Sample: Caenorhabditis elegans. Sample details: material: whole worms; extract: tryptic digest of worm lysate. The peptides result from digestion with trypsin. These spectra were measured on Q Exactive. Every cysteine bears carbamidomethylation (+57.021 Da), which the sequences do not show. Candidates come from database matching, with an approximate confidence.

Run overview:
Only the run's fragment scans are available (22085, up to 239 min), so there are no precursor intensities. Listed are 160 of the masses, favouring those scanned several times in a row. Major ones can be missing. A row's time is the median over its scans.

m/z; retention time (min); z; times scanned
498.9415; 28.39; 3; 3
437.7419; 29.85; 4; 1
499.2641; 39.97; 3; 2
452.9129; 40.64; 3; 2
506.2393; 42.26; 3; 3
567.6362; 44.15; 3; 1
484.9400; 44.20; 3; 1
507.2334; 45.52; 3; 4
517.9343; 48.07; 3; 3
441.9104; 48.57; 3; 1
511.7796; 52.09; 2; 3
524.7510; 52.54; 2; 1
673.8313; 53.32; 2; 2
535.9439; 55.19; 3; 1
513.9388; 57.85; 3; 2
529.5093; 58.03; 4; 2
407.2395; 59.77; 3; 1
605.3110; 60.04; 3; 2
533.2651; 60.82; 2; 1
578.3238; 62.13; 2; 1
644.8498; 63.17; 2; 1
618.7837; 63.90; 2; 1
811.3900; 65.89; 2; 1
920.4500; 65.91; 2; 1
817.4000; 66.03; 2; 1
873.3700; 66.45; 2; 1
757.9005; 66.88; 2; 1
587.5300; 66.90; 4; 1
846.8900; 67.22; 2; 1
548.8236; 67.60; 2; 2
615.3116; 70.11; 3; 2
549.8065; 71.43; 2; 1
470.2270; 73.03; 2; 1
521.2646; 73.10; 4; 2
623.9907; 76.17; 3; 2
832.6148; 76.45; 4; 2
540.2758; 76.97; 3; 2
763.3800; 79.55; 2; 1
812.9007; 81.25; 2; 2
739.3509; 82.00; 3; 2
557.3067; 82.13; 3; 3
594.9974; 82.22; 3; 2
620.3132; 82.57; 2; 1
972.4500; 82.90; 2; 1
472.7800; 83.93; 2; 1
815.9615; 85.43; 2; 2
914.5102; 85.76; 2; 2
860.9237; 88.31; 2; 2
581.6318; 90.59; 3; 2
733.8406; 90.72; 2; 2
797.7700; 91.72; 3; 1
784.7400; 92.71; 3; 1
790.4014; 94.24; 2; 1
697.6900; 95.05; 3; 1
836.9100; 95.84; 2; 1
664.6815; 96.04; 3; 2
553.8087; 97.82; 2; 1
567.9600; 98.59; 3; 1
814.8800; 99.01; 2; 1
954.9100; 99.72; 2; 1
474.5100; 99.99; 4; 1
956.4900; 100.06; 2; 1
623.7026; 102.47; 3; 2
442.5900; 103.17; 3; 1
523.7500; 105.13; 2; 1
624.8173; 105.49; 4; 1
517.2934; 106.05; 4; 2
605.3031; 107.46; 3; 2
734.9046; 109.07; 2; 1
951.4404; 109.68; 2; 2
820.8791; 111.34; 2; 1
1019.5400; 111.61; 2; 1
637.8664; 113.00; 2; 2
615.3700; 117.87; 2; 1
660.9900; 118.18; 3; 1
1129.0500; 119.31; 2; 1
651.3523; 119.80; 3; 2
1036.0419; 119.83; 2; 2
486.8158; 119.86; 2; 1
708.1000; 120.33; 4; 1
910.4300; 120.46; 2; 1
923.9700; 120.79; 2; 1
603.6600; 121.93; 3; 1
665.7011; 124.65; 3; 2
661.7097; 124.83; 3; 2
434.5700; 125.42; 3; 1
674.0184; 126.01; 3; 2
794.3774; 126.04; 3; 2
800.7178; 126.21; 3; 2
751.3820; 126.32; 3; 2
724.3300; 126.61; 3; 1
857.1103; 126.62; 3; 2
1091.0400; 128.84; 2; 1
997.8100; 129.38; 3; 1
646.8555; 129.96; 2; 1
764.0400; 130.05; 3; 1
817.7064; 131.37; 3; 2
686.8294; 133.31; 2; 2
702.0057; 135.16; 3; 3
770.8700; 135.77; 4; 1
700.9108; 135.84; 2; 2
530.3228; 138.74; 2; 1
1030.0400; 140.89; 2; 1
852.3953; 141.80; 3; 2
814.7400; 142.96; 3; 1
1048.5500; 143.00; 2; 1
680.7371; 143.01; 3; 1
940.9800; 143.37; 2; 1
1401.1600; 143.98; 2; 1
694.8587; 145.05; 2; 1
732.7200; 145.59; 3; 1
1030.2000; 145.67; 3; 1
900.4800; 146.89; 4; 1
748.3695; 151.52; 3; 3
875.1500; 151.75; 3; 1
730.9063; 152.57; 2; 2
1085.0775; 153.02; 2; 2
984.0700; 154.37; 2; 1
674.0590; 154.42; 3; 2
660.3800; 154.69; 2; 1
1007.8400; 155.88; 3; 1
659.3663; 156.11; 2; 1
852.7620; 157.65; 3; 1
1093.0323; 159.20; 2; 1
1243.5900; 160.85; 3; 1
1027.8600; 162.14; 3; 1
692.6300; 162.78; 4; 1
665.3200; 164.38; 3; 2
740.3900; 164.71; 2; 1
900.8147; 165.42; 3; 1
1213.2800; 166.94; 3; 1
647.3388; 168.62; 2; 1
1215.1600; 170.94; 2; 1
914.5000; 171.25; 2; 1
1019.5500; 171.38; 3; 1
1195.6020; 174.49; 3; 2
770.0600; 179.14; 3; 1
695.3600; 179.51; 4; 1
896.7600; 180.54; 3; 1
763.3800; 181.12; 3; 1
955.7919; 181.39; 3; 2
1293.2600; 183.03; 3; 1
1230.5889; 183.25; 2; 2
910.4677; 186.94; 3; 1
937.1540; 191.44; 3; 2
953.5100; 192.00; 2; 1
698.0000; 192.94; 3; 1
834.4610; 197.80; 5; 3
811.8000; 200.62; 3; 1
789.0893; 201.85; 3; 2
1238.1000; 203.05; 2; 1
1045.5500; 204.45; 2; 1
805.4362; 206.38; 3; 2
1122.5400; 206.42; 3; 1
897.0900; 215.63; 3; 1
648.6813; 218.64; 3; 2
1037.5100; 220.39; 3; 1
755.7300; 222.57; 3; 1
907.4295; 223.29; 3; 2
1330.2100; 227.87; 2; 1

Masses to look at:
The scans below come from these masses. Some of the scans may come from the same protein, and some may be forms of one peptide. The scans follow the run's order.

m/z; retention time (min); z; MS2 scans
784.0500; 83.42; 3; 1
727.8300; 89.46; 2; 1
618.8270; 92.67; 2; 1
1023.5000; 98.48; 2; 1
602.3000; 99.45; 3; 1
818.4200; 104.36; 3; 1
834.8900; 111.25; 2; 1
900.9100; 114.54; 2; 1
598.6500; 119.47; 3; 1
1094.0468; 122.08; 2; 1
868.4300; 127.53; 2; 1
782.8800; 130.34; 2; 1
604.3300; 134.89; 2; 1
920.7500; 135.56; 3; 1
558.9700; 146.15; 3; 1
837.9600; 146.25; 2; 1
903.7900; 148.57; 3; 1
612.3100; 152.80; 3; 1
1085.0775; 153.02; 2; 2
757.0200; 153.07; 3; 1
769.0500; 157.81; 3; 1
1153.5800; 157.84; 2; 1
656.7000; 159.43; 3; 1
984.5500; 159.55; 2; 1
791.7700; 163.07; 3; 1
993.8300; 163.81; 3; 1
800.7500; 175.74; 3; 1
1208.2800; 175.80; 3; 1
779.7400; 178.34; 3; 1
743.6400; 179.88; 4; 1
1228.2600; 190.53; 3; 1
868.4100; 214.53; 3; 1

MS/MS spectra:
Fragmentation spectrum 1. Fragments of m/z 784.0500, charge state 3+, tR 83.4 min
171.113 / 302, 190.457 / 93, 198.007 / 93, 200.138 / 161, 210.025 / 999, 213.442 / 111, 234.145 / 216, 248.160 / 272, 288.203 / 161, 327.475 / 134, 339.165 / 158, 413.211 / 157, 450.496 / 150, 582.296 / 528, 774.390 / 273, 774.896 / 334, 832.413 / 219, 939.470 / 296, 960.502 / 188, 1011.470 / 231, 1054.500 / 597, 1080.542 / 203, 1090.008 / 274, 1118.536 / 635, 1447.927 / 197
Interpretation: IGASGSDTLSEEEIKAGLGGNDTK selected as M+1
Probability: 0.90
Other possibilities: nothing close
Fragment ions:
| m/z | ion |
|---|---|
| 1118.536 | y23^2+ |
| 1054.500 | y21^2+ |
| 774.896 | y15^2+ 13C |
| 171.113 | b2 |
| 1090.008 | y22^2+ |
| 774.390 | y15^2+ |
| 248.160 | y2 |
| 832.413 | y9 |
| 960.502 | y10 |

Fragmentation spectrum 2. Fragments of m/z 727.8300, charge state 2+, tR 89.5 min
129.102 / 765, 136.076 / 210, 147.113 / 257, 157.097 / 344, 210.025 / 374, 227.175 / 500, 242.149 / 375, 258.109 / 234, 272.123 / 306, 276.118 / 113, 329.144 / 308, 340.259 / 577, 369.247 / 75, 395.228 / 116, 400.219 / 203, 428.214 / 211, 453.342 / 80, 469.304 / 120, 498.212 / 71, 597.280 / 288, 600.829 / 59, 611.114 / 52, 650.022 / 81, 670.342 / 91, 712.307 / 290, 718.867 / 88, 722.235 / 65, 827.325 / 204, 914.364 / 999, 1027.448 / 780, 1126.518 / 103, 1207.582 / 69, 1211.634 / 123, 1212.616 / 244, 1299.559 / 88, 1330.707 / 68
Interpretation: GVGDVISDDVCYR
Probability: 0.99
Other possibilities: nothing close
Fragment ions:
| m/z | ion |
|---|---|
| 914.364 | y7 |
| 1027.448 | y8 |
| 129.102 | a2 |
| 157.097 | b2 |
| 329.144 | b4 |
| 272.123 | int VGD |
| 712.307 | y5 |
| 597.280 | y4 |
| 428.214 | b5 |
| 136.076 | immonium Y |
| 827.325 | y6 |
| 400.219 | a5 |
| 1126.518 | y9 |
| 498.212 | y3 |

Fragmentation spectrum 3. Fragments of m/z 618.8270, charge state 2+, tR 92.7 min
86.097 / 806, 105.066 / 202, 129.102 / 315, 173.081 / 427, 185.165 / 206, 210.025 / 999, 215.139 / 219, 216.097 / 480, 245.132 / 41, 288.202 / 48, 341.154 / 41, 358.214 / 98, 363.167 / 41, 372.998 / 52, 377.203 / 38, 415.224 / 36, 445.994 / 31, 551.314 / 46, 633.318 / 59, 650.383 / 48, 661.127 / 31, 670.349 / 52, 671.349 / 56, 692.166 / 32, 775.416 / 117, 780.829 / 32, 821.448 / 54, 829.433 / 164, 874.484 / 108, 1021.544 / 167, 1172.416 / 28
Interpretation: SQFVGLDITEK
Probability: 0.90
Other possibilities: nothing close
Fragment ions:
| m/z | ion |
|---|---|
| 86.097 | immonium L/I |
| 216.097 | b2 |
| 129.102 | y1-H2O |
| 1021.544 | y9 |
| 775.416 | y7 |
| 874.484 | y8 |
| 363.167 | b3 |
| 377.203 | y3 |

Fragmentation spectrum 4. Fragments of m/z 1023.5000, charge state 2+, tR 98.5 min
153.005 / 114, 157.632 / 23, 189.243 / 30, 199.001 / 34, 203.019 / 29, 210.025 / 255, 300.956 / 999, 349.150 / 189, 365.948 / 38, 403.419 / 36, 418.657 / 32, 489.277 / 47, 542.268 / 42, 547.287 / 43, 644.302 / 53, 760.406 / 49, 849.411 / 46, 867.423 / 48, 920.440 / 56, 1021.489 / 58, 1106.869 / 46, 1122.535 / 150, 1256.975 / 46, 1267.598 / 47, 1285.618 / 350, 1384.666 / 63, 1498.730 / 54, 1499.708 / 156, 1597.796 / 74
Interpretation: GYQVVNVYTTASSADNLSR selected as M+1
Probability: 0.98
Other possibilities: nothing close
Fragment ions:
| m/z | ion |
|---|---|
| 349.150 | b3 |
| 1122.535 | y11 |
| 1597.796 | y15 |
| 1384.666 | y13 |
| 1021.489 | y10 |
| 920.440 | y9 |
| 644.302 | b6-NH3 |
| 760.406 | b7 |
| 1267.598 | y12-H2O |
| 489.277 | y4 |
| 849.411 | y8 |
| 547.287 | b5 |

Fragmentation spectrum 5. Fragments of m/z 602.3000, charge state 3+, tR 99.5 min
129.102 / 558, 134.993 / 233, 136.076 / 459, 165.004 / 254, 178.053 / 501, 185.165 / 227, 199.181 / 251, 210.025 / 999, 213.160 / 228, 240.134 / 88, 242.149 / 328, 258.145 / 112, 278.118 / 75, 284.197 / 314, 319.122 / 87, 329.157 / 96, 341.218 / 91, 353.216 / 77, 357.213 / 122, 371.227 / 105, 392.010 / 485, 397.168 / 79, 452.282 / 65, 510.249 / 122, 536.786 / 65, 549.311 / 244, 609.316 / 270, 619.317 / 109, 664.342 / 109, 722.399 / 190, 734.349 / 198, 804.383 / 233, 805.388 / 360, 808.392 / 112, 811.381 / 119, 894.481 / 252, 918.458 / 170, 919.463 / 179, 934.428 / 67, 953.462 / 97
Interpretation: CHVLVIMGSGSDGVFAR
Probability: 0.90
Other possibilities: nothing close
Fragment ions:
| m/z | ion |
|---|---|
| 609.316 | b5 |
| 549.311 | y5 |
| 734.349 | y7-NH3 |
| 722.399 | b6 |
| 510.249 | b4 |
| 808.392 | y8 |
| 664.342 | y6 |
| 397.168 | b3 |
| 934.428 | y10-H2O |

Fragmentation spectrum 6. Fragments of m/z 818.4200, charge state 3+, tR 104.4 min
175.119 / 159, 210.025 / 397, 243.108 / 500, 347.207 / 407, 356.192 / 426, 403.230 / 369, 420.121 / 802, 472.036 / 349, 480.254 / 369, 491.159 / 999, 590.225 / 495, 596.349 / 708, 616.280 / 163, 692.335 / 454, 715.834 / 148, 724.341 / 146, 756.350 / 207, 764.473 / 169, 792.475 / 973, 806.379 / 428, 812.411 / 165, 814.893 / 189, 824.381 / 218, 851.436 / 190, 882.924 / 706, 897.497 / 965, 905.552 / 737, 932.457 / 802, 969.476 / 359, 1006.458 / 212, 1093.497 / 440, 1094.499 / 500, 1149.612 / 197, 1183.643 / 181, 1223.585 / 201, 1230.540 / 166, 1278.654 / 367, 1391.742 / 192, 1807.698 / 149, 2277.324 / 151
Interpretation: unknown

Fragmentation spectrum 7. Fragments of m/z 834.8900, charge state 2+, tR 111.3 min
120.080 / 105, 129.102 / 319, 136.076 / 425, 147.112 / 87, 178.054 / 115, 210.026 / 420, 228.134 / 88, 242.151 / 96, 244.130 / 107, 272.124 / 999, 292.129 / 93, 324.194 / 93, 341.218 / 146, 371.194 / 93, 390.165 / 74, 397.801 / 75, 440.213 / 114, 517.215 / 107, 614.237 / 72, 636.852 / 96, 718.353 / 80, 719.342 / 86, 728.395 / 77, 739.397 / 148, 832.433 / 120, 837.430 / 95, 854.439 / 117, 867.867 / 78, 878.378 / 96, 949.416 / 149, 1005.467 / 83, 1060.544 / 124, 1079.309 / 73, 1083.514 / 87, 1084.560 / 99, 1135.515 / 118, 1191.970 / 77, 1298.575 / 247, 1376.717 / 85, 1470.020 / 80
Interpretation: DGVVYSVACSTHQFV
Probability: 0.90
Other possibilities: nothing close
Fragment ions:
| m/z | ion |
|---|---|
| 272.124 | b3 |
| 136.076 | immonium Y |
| 1298.575 | y11 |
| 949.416 | y8 |
| 1135.515 | y10 |
| 244.130 | a3 |
| 120.080 | immonium F |
| 878.378 | y7 |
| 371.194 | b4 |
| 718.353 | y6 |

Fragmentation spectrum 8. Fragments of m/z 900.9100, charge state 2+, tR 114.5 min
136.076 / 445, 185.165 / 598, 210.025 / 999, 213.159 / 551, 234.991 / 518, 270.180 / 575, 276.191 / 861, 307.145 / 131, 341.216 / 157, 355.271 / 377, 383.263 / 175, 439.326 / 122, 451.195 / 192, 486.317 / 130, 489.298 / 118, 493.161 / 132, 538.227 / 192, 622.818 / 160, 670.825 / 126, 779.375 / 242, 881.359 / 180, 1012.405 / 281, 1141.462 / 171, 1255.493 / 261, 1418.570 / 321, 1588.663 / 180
Interpretation: VLGLYNEMDDLSGSCK
Probability: 0.99
Other possibilities: nothing close
Fragment ions:
| m/z | ion |
|---|---|
| 185.165 | a2 |
| 270.180 | b3 |
| 213.159 | b2 |
| 136.076 | immonium Y |
| 355.271 | a4 |
| 1418.570 | y12 |
| 1012.405 | y9 |
| 1255.493 | y11 |
| 451.195 | y4 |
| 538.227 | y5 |
| 881.359 | y8 |
| 1588.663 | y14 |
| 383.263 | b4 |
| 1141.462 | y10 |
| 307.145 | y2 |

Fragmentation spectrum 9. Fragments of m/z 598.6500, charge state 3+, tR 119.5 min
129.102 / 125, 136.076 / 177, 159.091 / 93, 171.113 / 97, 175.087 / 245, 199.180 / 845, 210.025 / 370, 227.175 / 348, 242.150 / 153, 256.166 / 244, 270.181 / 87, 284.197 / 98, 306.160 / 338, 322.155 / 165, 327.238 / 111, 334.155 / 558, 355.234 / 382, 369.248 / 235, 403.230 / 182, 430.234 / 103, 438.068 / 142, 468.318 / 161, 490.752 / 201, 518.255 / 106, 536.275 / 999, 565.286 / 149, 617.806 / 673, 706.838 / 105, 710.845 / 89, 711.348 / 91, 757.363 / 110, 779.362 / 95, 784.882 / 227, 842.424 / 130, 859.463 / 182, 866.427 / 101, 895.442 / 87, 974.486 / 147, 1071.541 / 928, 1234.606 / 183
Interpretation: LIFWYPDVNKDVER
Probability: 0.90
Other possibilities: nothing close
Fragment ions:
| m/z | ion |
|---|---|
| 536.275 | y9^2+ |
| 1071.541 | y9 |
| 199.180 | a2 |
| 617.806 | y10^2+ |
| 334.155 | int FW |
| 227.175 | b2 |
| 306.160 | int FW-CO |
| 1234.606 | y10 |
| 859.463 | y7 |
| 403.230 | y3 |
| 136.076 | immonium Y |
| 974.486 | y8 |
| 518.255 | y4 |
| 430.234 | y7^2+ |
| 159.091 | immonium W |
| 711.348 | y11^2+ 13C |
| 710.845 | y11^2+ |

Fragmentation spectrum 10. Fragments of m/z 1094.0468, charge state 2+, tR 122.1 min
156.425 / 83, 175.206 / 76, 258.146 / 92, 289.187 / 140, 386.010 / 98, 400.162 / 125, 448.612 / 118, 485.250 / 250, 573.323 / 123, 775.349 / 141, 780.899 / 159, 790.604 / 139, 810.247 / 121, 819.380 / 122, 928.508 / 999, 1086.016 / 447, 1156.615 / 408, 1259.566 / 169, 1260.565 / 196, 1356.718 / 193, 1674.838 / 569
Interpretation: MPNGIGCTTVLDPSEAALAAAK
Probability: 0.90
Other possibilities: nothing close
Fragment ions:
| m/z | ion |
|---|---|
| 928.508 | y10 |
| 1674.838 | y17 |
| 1156.615 | y12 |
| 1260.565 | b12 13C |
| 1356.718 | y14 |
| 1259.566 | b12 |
| 289.187 | y3 |
| 400.162 | b4 |

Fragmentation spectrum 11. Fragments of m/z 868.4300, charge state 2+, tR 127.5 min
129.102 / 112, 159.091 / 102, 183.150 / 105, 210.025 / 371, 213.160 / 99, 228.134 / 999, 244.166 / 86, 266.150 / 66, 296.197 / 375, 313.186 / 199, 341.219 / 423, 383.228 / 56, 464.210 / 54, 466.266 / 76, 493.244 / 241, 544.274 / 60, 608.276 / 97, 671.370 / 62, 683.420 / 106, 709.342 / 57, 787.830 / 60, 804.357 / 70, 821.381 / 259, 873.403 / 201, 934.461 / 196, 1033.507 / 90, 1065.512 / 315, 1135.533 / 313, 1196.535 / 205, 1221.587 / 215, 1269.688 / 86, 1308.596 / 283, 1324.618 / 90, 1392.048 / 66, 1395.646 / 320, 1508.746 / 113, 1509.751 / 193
Interpretation: VQIAQMMLNVDSQMK
Probability: 0.99
Other possibilities: nothing close
Fragment ions:
| m/z | ion |
|---|---|
| 228.134 | b2 |
| 341.219 | b3 |
| 1395.646 | y12 |
| 1065.512 | y9 |
| 821.381 | y7 |
| 493.244 | y4 |
| 1196.535 | y10 |
| 313.186 | int QIA |
| 934.461 | y8 |
| 1509.751 | y13 13C |
| 1508.746 | y13 |
| 129.102 | y1-H2O |
| 608.276 | y5 |
| 1324.618 | y11 |
| 804.357 | y7-NH3 |

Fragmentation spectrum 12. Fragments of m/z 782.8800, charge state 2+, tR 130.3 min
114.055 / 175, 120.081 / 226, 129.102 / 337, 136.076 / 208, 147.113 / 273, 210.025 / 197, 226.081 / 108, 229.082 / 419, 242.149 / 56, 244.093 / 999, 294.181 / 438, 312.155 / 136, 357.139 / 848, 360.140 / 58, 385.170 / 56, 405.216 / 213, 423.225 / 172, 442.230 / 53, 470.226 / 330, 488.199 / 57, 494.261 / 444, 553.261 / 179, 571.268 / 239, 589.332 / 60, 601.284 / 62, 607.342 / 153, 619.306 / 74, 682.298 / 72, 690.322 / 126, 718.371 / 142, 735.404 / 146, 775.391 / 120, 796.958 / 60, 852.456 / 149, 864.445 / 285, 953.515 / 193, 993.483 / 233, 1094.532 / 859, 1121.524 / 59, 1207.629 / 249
Interpretation: none found

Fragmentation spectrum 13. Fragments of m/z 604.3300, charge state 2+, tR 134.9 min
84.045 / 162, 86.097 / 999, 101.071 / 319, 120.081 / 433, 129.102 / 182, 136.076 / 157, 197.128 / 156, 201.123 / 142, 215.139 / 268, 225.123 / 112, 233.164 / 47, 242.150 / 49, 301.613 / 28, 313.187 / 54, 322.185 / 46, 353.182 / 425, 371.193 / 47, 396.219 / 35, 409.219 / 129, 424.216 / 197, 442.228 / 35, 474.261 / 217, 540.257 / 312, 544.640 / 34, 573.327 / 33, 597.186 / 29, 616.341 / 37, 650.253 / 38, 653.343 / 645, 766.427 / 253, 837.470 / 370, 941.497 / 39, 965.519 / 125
Interpretation: ELQAILMSFR
Probability: 0.99
Other possibilities: nothing close
Fragment ions:
| m/z | ion |
|---|---|
| 86.097 | immonium L/I |
| 653.343 | y5 |
| 120.081 | immonium F |
| 353.182 | b3-H2O |
| 837.470 | y7 |
| 101.071 | immonium Q |
| 540.257 | y4 |
| 215.139 | a2 |
| 766.427 | y6 |
| 474.261 | y8-H2O^2+ |
| 424.216 | b4-H2O |
| 84.045 | immonium E-H2O |
| 409.219 | y3 |
| 965.519 | y8 |
| 225.123 | b2-H2O |
| 313.187 | int LQA |
| 242.150 | int LQ |
| 371.193 | b3 |
| 322.185 | y2 |
| 442.228 | b4 |

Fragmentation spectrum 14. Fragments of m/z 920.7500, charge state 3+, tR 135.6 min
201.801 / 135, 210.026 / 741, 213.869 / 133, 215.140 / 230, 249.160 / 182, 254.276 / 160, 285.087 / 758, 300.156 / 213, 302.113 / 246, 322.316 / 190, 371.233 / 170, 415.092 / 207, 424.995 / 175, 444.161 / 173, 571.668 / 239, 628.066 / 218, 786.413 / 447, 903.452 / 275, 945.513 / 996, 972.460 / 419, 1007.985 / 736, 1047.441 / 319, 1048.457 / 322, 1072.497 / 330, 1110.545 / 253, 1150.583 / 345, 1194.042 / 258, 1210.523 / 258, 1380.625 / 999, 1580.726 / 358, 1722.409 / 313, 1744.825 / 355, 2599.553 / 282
Interpretation: WDAENEASLYSIGLYYCKEEYR selected as M+1
Probability: 0.90
Other possibilities: nothing close
Fragment ions:
| m/z | ion |
|---|---|
| 1380.625 | y10 |
| 1007.985 | y16^2+ |
| 972.460 | y15^2+ |
| 1580.726 | y12 |
| 1072.497 | y17^2+ |
| 1047.441 | y7 |
| 1194.042 | y19^2+ |
| 1210.523 | y8 |
| 302.113 | b2 |

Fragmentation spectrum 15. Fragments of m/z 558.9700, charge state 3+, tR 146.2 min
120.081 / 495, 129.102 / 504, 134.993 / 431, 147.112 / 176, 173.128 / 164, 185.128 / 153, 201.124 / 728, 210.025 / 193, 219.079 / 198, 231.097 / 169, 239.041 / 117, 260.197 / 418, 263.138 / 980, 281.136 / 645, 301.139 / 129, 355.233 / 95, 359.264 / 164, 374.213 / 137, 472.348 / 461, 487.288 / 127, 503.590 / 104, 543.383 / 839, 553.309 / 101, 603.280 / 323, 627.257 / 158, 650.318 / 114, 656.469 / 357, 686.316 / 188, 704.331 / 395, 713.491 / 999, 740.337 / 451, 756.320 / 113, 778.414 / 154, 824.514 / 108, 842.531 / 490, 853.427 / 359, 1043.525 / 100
Interpretation: DMKEVTEEGLALVLK
Probability: 0.99
Other possibilities: nothing close
Fragment ions:
| m/z | ion |
|---|---|
| 713.491 | y7 |
| 543.383 | y5 |
| 201.124 | int VT |
| 129.102 | y1-H2O |
| 842.531 | y8 |
| 472.348 | y4 |
| 260.197 | y2 |
| 704.331 | b6 |
| 656.469 | y6 |
| 603.280 | b5 |
| 219.079 | a2 |
| 686.316 | b6-H2O |
| 147.112 | y1 |
| 231.097 | int TE |
| 359.264 | y3 |
| 173.128 | int VT-CO |
| 185.128 | int LA |
| 355.233 | int GLAL |

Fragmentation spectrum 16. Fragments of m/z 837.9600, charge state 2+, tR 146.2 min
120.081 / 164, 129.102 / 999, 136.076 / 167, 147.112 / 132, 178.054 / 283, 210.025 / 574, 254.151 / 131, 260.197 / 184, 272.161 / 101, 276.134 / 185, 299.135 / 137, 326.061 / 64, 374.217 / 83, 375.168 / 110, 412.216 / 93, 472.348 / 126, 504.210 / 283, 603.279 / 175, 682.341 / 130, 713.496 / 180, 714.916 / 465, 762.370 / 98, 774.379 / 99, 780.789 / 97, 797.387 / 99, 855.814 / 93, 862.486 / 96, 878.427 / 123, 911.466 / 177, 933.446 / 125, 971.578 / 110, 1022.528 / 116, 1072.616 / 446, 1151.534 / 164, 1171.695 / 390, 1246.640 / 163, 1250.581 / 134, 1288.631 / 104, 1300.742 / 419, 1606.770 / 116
Same neutral mass as scan 15, at another charge and at about the same time. Recurring here: that scan's b5, y1, y2, y4 and y7.
Interpretation: DMKEVTEEGLALVLK
Probability: 0.90
Other possibilities: nothing close
Fragment ions:
| m/z | ion |
|---|---|
| 129.102 | y1-H2O |
| 714.916 | y13^2+ |
| 1072.616 | y10 |
| 1300.742 | y12 |
| 1171.695 | y11 |
| 504.210 | b4 |
| 260.197 | y2 |
| 713.496 | y7 |
| 603.279 | b5 |
| 147.112 | y1 |
| 472.348 | y4 |
| 971.578 | y9 |
| 375.168 | b3 |

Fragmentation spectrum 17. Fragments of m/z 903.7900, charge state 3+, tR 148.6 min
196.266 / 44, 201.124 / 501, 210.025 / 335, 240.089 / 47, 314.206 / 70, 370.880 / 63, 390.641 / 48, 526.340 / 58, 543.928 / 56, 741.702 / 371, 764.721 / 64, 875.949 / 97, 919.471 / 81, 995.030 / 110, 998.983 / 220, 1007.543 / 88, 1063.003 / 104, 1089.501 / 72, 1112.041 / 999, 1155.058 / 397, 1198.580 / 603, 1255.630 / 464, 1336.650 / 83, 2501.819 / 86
Interpretation: SILSSPQCSTSTRPFWLICEALR
Probability: 0.60
Other possibilities: nothing close
Fragment ions:
| m/z | ion |
|---|---|
| 1198.580 | y20^2+ |
| 201.124 | b2 |
| 1155.058 | y19^2+ |
| 998.983 | y16^2+ |
| 1063.003 | y17^2+ |
| 314.206 | b3 |

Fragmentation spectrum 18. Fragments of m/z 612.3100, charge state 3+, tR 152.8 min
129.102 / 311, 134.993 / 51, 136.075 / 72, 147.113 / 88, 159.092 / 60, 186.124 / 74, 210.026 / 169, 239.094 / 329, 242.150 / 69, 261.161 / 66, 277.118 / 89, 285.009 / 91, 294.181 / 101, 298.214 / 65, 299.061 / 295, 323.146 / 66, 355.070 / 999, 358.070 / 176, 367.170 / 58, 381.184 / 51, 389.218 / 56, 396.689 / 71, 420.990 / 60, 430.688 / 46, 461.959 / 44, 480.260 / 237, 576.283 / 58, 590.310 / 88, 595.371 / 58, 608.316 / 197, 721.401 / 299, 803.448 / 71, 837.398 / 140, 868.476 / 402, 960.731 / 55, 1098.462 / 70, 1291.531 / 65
Interpretation: GKFQDNFEFLQWFK selected as M+1
Probability: 0.98
Other possibilities: nothing close
Fragment ions:
| m/z | ion |
|---|---|
| 868.476 | y6 |
| 129.102 | y1-H2O |
| 721.401 | y5 |
| 480.260 | y3 |
| 608.316 | y4 |
| 837.398 | b7 |
| 294.181 | y2 |
| 590.310 | y4-H2O |
| 147.113 | y1 |
| 186.124 | b2 |
| 159.092 | immonium W |
| 576.283 | b5 |
| 389.218 | int FLQ |

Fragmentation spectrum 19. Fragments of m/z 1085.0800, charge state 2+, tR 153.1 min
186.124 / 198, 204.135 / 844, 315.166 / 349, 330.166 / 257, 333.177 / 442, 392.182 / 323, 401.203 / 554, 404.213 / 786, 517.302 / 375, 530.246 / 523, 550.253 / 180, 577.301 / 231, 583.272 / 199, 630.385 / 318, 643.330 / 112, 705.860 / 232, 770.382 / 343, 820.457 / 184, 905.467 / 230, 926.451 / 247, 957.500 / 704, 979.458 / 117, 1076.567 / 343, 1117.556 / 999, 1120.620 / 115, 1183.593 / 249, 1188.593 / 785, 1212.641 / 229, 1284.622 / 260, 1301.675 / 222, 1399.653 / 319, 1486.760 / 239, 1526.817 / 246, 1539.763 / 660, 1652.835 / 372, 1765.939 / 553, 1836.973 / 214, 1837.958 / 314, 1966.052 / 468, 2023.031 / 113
Interpretation: [Acetyl]-SSLAEIASRPENLELLAEGK
Probability: 0.99
Other possibilities: nothing close
Fragment ions:
| m/z | ion |
|---|---|
| 204.135 | y2 |
| 404.213 | y4 |
| 957.500 | b9 |
| 1539.763 | b14 |
| 401.203 | b4 |
| 1765.939 | b16 |
| 530.246 | b5 |
| 333.177 | y3 |
| 517.302 | y5 |
| 1652.835 | b15 |
| 315.166 | y3-H2O |
| 770.382 | b14^2+ |
| 1076.567 | p-NH3^2+ |
| 630.385 | y6 |
| 330.166 | b3 |
| 1183.593 | b11 |
| 1526.817 | y14 |
| 705.860 | b13^2+ |
| 1212.641 | y11 |
| 1836.973 | b17 |
| 583.272 | int PENLE |
| 186.124 | y2-H2O |
| 820.457 | y15^2+ |
| 2023.031 | b19 |
| 643.330 | b6 |
Probable second peptide in the scan: DLYASMGQIAPDSQIDAMIK, 2+, precursor 1084.03. Ions: b3 392.182, b5 550.253, y5 577.301, b9 979.458, y10 1117.556, y11 1188.593, y12 1301.675, y14 1486.760

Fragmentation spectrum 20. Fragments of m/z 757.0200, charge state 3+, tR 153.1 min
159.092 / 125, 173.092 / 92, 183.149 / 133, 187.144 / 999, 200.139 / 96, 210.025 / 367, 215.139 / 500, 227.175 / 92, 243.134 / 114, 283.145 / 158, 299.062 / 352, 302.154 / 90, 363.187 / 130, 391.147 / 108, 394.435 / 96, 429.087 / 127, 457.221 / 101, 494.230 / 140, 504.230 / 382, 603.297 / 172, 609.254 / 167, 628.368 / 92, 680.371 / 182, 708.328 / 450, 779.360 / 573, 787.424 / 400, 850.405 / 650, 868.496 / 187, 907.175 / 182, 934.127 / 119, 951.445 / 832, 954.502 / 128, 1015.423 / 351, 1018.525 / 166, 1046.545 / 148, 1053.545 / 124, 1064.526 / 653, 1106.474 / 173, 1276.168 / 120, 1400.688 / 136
Interpretation: AMMGIVGDGNCVLTAAVDMSEK
Probability: 0.99
Other possibilities: nothing close
Fragment ions:
| m/z | ion |
|---|---|
| 187.144 | int LT-CO |
| 951.445 | y9 |
| 1064.526 | y10 |
| 850.405 | y8 |
| 779.360 | y7 |
| 215.139 | int LT |
| 708.328 | y6 |
| 504.230 | b5 |
| 603.297 | b6 |
| 609.254 | y5 |
| 494.230 | y4 |
| 363.187 | y3 |
| 391.147 | b4 |
| 173.092 | y3-H2O^2+ |
| 302.154 | int MGI |

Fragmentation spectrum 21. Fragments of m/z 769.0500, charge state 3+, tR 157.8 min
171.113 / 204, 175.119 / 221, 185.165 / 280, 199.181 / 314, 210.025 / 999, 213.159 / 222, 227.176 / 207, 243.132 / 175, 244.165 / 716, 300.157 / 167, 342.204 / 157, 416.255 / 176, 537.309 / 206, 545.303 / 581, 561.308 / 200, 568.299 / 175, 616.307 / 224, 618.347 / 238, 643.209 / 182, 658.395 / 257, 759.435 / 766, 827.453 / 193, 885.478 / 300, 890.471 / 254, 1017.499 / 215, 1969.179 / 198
Interpretation: LIEMINETNLDEMTLEQLR
Probability: 0.90
Other possibilities: nothing close
Fragment ions:
| m/z | ion |
|---|---|
| 759.435 | y6 |
| 545.303 | y4 |
| 199.181 | a2 |
| 658.395 | y5 |
| 890.471 | y7 |
| 175.119 | y1 |
| 227.176 | b2 |
| 416.255 | y3 |

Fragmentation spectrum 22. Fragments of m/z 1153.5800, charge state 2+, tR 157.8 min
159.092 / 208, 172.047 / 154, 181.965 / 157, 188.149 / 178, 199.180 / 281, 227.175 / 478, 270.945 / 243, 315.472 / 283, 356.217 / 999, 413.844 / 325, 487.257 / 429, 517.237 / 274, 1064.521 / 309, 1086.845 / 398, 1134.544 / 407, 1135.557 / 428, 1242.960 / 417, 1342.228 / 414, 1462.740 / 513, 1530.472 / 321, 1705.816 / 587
Interpretation: LIEMINETNLDEMTLEQLR selected as M+1
Probability: 0.90
Other possibilities: nothing close
Fragment ions:
| m/z | ion |
|---|---|
| 356.217 | b3 |
| 1705.816 | y14 |
| 227.175 | b2 |
| 487.257 | b4 |
| 1135.557 | y9 13C |
| 1134.544 | y9 |
| 199.180 | a2 |

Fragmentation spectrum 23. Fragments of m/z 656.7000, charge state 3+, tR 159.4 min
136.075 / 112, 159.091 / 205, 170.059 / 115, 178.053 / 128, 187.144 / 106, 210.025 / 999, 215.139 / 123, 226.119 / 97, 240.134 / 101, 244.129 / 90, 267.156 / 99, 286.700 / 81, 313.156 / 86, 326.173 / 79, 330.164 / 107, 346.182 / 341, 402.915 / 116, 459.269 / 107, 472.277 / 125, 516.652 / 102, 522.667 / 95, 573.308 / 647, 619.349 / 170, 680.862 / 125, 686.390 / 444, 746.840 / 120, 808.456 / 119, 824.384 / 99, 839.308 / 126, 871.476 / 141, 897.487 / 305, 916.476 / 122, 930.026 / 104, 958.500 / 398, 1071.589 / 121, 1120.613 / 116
Interpretation: LTDLAIGNVLSNAINIGNR
Probability: 0.90
Other possibilities: LTDLAIGNVISNAINIGNR (prob. 0.05)
The I/L forms fit the peaks equally well.
Fragment ions, taking the likeliest candidate:
| m/z | ion |
|---|---|
| 573.308 | y5 |
| 686.390 | y6 |
| 958.500 | y9 |
| 346.182 | y3 |
| 897.487 | b9 |
| 871.476 | y8 |
| 215.139 | b2 |
| 1071.589 | y10 |
| 330.164 | b3 |
| 459.269 | y4 |
| 187.144 | a2 |

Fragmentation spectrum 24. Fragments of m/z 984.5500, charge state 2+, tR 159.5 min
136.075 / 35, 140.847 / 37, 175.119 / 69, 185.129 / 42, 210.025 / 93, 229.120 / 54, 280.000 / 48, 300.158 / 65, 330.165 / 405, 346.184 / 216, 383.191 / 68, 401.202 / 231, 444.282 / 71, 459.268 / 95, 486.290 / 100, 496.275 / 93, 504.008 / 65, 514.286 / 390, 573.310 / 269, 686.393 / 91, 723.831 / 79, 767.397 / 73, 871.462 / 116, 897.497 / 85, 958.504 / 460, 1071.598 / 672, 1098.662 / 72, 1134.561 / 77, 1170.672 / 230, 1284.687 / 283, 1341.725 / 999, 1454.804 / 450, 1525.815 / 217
The same neutral mass as scan 23, at another charge and at about the same time. Recurring here: scan 23's b9, y3, y4, y5, y6, y8, y9 and y10.
Interpretation: LTDLAIGNVLSNAINIGNR
Probability: 0.85
Other possibilities: LTDALIGNVLSNAINIGNR (prob. 0.10); LTDLAIGNVISNAINIGNR (prob. 0.05)
Fragment ions, taking the likeliest candidate:
| m/z | ion |
|---|---|
| 1341.725 | y13 |
| 1071.598 | y10 |
| 958.504 | y9 |
| 1454.804 | y14 |
| 330.165 | b3 |
| 514.286 | b5 |
| 1284.687 | y12 |
| 573.310 | y5 |
| 401.202 | int TDLA |
| 1170.672 | y11 |
| 346.184 | y3 |
| 871.462 | y8 |
| 486.290 | a5 |
| 459.268 | y4 |
| 496.275 | b5-H2O |
| 686.393 | y6 |
| 897.497 | b9 |
| 175.119 | y1 |
| 229.120 | int DL |
| 185.129 | int LA |

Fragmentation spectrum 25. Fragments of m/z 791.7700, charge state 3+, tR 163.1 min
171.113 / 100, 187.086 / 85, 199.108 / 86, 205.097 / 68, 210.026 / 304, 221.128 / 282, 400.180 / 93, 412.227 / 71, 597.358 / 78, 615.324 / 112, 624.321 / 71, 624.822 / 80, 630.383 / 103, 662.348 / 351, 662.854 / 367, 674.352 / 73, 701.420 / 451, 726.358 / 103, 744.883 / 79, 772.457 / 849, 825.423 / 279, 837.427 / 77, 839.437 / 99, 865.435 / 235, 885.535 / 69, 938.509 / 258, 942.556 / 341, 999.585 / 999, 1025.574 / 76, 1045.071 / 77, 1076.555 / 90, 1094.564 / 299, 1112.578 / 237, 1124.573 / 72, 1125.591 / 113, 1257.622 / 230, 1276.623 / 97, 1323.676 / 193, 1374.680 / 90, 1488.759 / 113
Interpretation: FGAAELHVISSYVGGIAAQEIIK
Probability: 0.99
Other possibilities: nothing close
Fragment ions:
| m/z | ion |
|---|---|
| 999.585 | y10 |
| 772.457 | y7 |
| 701.420 | y6 |
| 942.556 | y9 |
| 1094.564 | b11-H2O |
| 825.423 | b8 |
| 938.509 | b9 |
| 1112.578 | b11 |
| 1257.622 | b12-H2O |
| 1488.759 | b15 |
| 630.383 | y5 |
| 726.358 | b7 |
| 171.113 | int GI |
| 400.180 | int AAQE |
| 187.086 | b2-H2O |
| 744.883 | b15^2+ |
| 885.535 | y8 |
| 205.097 | b2 |

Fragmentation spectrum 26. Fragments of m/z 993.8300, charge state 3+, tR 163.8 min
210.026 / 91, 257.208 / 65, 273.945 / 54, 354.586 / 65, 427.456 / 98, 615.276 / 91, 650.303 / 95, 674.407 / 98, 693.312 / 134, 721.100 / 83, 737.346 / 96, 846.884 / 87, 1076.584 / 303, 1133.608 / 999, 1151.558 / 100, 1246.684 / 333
Interpretation: LWGEEGQASIGSTSACVLGSDSLATEILK
Probability: 0.60
Other possibilities: nothing close
Fragment ions:
| m/z | ion |
|---|---|
| 1133.608 | y11 |
| 1246.684 | y12 |
| 1076.584 | y10 |
| 674.407 | y6 |
| 615.276 | b5 |

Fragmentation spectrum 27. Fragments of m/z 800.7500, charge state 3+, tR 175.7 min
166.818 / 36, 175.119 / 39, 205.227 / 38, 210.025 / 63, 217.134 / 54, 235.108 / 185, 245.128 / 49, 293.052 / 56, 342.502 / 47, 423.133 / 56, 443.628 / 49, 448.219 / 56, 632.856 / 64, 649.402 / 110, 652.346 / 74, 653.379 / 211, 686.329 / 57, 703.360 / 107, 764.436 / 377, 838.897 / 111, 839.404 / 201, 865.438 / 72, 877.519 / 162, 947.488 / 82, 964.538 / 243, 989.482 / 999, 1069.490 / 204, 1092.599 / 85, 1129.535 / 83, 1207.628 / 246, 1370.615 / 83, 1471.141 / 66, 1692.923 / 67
Interpretation: KAPMFQPFFVDQSIDFLTLR
Probability: 0.90
Other possibilities: nothing close
Fragment ions:
| m/z | ion |
|---|---|
| 764.436 | y6 |
| 1207.628 | y10 |
| 964.538 | y8 |
| 877.519 | y7 |
| 649.402 | y5 |
| 703.360 | b6 |
| 1092.599 | y9 |
| 947.488 | b8 |
| 686.329 | b6-NH3 |
| 175.119 | y1 |

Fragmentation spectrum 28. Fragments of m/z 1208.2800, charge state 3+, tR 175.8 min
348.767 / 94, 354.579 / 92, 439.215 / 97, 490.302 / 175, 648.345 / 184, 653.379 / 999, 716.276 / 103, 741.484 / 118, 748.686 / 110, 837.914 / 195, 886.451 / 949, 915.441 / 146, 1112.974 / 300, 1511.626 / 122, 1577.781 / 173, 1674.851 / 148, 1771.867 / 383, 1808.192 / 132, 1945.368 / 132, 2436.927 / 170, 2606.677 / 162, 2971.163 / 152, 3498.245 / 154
Interpretation: SNGLGPVIAGNSSLPVINCPPPSESTSLDIWSSLR selected as M+1
Probability: 0.25
Other possibilities: SN[Deamidated]GLGPVIAGNSSLPVINCPPPSESTSLDIWSSLR (prob. 0.25)
The extra dalton could be deamidation or an isotope peak.
Fragment ions, taking the likeliest candidate:
| m/z | ion |
|---|---|
| 886.451 | y16^2+ |
| 1771.867 | y16 |
| 837.914 | y15^2+ |
| 648.345 | y5 |
| 1577.781 | y14 |
| 1674.851 | y15 |

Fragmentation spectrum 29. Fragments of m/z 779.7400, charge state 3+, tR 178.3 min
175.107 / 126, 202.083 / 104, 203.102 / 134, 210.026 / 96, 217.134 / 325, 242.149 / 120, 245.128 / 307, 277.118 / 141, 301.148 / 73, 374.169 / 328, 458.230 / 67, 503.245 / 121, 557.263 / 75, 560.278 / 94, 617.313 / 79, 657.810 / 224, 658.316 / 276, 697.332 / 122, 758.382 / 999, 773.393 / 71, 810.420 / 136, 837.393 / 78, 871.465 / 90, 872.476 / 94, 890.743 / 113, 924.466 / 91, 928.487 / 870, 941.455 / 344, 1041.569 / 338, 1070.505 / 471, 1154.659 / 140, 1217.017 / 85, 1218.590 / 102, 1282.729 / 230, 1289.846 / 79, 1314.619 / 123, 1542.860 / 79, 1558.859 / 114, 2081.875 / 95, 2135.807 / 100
Interpretation: TTSNVFEYLQLLGLPTHFEK
Probability: 0.99
Other possibilities: nothing close
Fragment ions:
| m/z | ion |
|---|---|
| 758.382 | y6 |
| 928.487 | y8 |
| 1041.569 | y9 |
| 277.118 | int FE |
| 1154.659 | y10 |
| 203.102 | b2 |
| 175.107 | a2 |
| 503.245 | b5 |
| 242.149 | int LQ |
| 1558.859 | y13 |
| 202.083 | int SN |
| 560.278 | y4 |
| 872.476 | y7 13C |
| 871.465 | y7 |
| 301.148 | int SNV |

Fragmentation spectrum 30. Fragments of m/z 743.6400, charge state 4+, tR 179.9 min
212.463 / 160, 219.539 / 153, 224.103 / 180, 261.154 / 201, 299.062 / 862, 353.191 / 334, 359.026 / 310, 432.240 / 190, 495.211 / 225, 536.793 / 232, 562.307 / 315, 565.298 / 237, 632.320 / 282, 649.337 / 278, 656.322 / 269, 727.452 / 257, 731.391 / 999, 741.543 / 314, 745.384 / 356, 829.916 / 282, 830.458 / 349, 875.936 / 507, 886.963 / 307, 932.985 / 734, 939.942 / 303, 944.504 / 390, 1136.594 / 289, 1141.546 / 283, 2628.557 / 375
Interpretation: KLHFNVASMTSVLNDIEQNVVELENK
Probability: 0.90
Other possibilities: nothing close
Fragment ions:
| m/z | ion |
|---|---|
| 731.391 | y6 |
| 944.504 | y8 |
| 830.458 | y7 |
| 632.320 | y5 |
| 649.337 | b12-H2O^2+ |
| 565.298 | b10^2+ |
| 536.793 | y9^2+ |
| 261.154 | y2 |

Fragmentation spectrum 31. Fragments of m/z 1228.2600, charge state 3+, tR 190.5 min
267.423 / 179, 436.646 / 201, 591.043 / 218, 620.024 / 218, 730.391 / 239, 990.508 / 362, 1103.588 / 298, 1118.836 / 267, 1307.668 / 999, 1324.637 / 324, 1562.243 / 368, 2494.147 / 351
Interpretation: KYPNSPVFVFSDGTANDDFTTAGFLMEQIVNTR selected as M+1
Probability: 0.45
Other possibilities: KYPN[Deamidated]SPVFVFSDGTANDDFTTAGFLMEQIVNTR (prob. 0.05); KYPNSPVFVFSDGTAN[Deamidated]DDFTTAGFLMEQIVNTR (prob. 0.05)
The extra dalton could be deamidation or an isotope peak.
Fragment ions, taking the likeliest candidate:
| m/z | ion |
|---|---|
| 1307.668 | y11 |
| 990.508 | y8 |
| 1103.588 | y9 |

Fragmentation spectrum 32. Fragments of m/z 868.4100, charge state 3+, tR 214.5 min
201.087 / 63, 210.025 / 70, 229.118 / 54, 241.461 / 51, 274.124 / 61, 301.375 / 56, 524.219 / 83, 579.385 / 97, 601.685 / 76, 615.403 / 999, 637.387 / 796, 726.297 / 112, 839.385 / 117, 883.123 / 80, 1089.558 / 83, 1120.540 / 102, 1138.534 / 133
Interpretation: LCAAPFYAENVEVAEVLMADMMK selected as M+1
Probability: 0.55
Other possibilities: nothing close
Fragment ions:
| m/z | ion |
|---|---|
| 1138.534 | y10 |
| 839.385 | y7 |
| 726.297 | y6 |
| 1120.540 | y10-H2O |
| 524.219 | y4 |
| 274.124 | b2 |

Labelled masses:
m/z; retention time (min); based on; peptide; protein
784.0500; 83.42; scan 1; IGASGSDTLSEEEIKAGLGGNDTK selected as M+1; npp-11
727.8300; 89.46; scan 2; GVGDVISDDVCYR; ula-1
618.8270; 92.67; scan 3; SQFVGLDITEK; Methyltransferase domain-containing protein (O01889)
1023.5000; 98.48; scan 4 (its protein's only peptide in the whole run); GYQVVNVYTTASSADNLSR selected as M+1; ebp-1 (rests on one peptide)
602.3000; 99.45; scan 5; CHVLVIMGSGSDGVFAR; paic-1
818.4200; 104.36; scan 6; unassigned; -
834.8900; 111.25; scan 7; DGVVYSVACSTHQFV; YitH/HolE acetyltransferase (GNAT) domain-containing protein (O46009)
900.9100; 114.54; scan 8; VLGLYNEMDDLSGSCK; npp-11
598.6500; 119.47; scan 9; LIFWYPDVNKDVER; YitH/HolE acetyltransferase (GNAT) domain-containing protein (O46009)
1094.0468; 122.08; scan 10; MPNGIGCTTVLDPSEAALAAAK; paic-1
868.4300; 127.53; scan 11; VQIAQMMLNVDSQMK; npp-11
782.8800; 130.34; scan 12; unassigned; -
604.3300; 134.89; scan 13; ELQAILMSFR; ula-1
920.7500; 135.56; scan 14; WDAENEASLYSIGLYYCKEEYR selected as M+1; YitH/HolE acetyltransferase (GNAT) domain-containing protein (O46009)
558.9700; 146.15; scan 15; DMKEVTEEGLALVLK; paic-1
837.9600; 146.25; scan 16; DMKEVTEEGLALVLK; paic-1
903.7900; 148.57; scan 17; SILSSPQCSTSTRPFWLICEALR (uncertain); ula-1, if the peptide is right
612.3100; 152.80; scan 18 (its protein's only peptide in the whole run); GKFQDNFEFLQWFK selected as M+1; ebp-1 (rests on one peptide)
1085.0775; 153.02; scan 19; [Acetyl]-SSLAEIASRPENLELLAEGK; paic-1
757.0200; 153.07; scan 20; AMMGIVGDGNCVLTAAVDMSEK; YitH/HolE acetyltransferase (GNAT) domain-containing protein (O46009)
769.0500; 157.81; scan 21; LIEMINETNLDEMTLEQLR; ula-1
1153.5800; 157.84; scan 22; LIEMINETNLDEMTLEQLR selected as M+1; ula-1
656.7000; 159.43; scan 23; LTDLAIGNVLSNAINIGNR; Methyltransferase domain-containing protein (O01889)
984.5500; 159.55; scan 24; LTDLAIGNVLSNAINIGNR; Methyltransferase domain-containing protein (O01889)
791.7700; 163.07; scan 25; FGAAELHVISSYVGGIAAQEIIK; ula-1
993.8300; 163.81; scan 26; LWGEEGQASIGSTSACVLGSDSLATEILK (uncertain); ula-1, if the peptide is right
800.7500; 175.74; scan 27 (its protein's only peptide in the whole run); KAPMFQPFFVDQSIDFLTLR; hrg-11.4 (rests on one peptide)
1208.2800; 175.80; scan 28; SNGLGPVIAGNSSLPVINCPPPSESTSLDIWSSLR selected as M+1 (only a guess); paic-1, if the peptide is right
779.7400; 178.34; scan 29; TTSNVFEYLQLLGLPTHFEK; paic-1
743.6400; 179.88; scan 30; KLHFNVASMTSVLNDIEQNVVELENK; npp-11
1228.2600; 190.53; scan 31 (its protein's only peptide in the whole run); KYPNSPVFVFSDGTANDDFTTAGFLMEQIVNTR selected as M+1 (only a guess); hrg-11.4, if the peptide is right (rests on one peptide)
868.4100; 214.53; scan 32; LCAAPFYAENVEVAEVLMADMMK selected as M+1 (uncertain); YitH/HolE acetyltransferase (GNAT) domain-containing protein (O46009), if the peptide is right

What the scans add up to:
- Scans 1, 8, 11 and 30: 4 peptides of Nsp1_C domain-containing protein (npp-11, O01576). These scans cover residues 580-603, 648-689 and 717-731 of its 805 residues.
- Scans 2, 13, 21, 22 and 25: 4 peptides of NEDD8-activating enzyme E1 regulatory subunit (ula-1, Q18217). These scans cover residues 189-207, 241-250, 364-376 and 492-514 of its 541 residues. Scans 17 and 26 may belong here too.
- Scans 3, 23 and 24: 2 peptides of Methyltransferase domain-containing protein (CELE_R08F11.4, O01889). These scans cover residues 5-23 and 190-200 of its 354 residues.
- Scans 4 and 18: 2 peptides of Microtubule End Binding Protein (ebp-1, Q9GRZ1). These scans cover residues 2-20 and 102-115 of its 316 residues.
- Scans 5, 10, 15, 16, 19 and 29: 5 peptides of Probable multifunctional protein ADE2 (paic-1, Q10457). These scans cover residues 2-21, 64-83, 236-250, 269-285 and 370-391 of its 423 residues. Scan 28 may belong here too.
- Scans 7, 9, 14 and 20: 4 peptides of YitH/HolE acetyltransferase (GNAT) domain-containing protein (CELE_ZK228.3, O46009). These scans cover residues 67-88, 99-120, 252-265 and 295-309 of its 309 residues. Scan 32 may belong here too.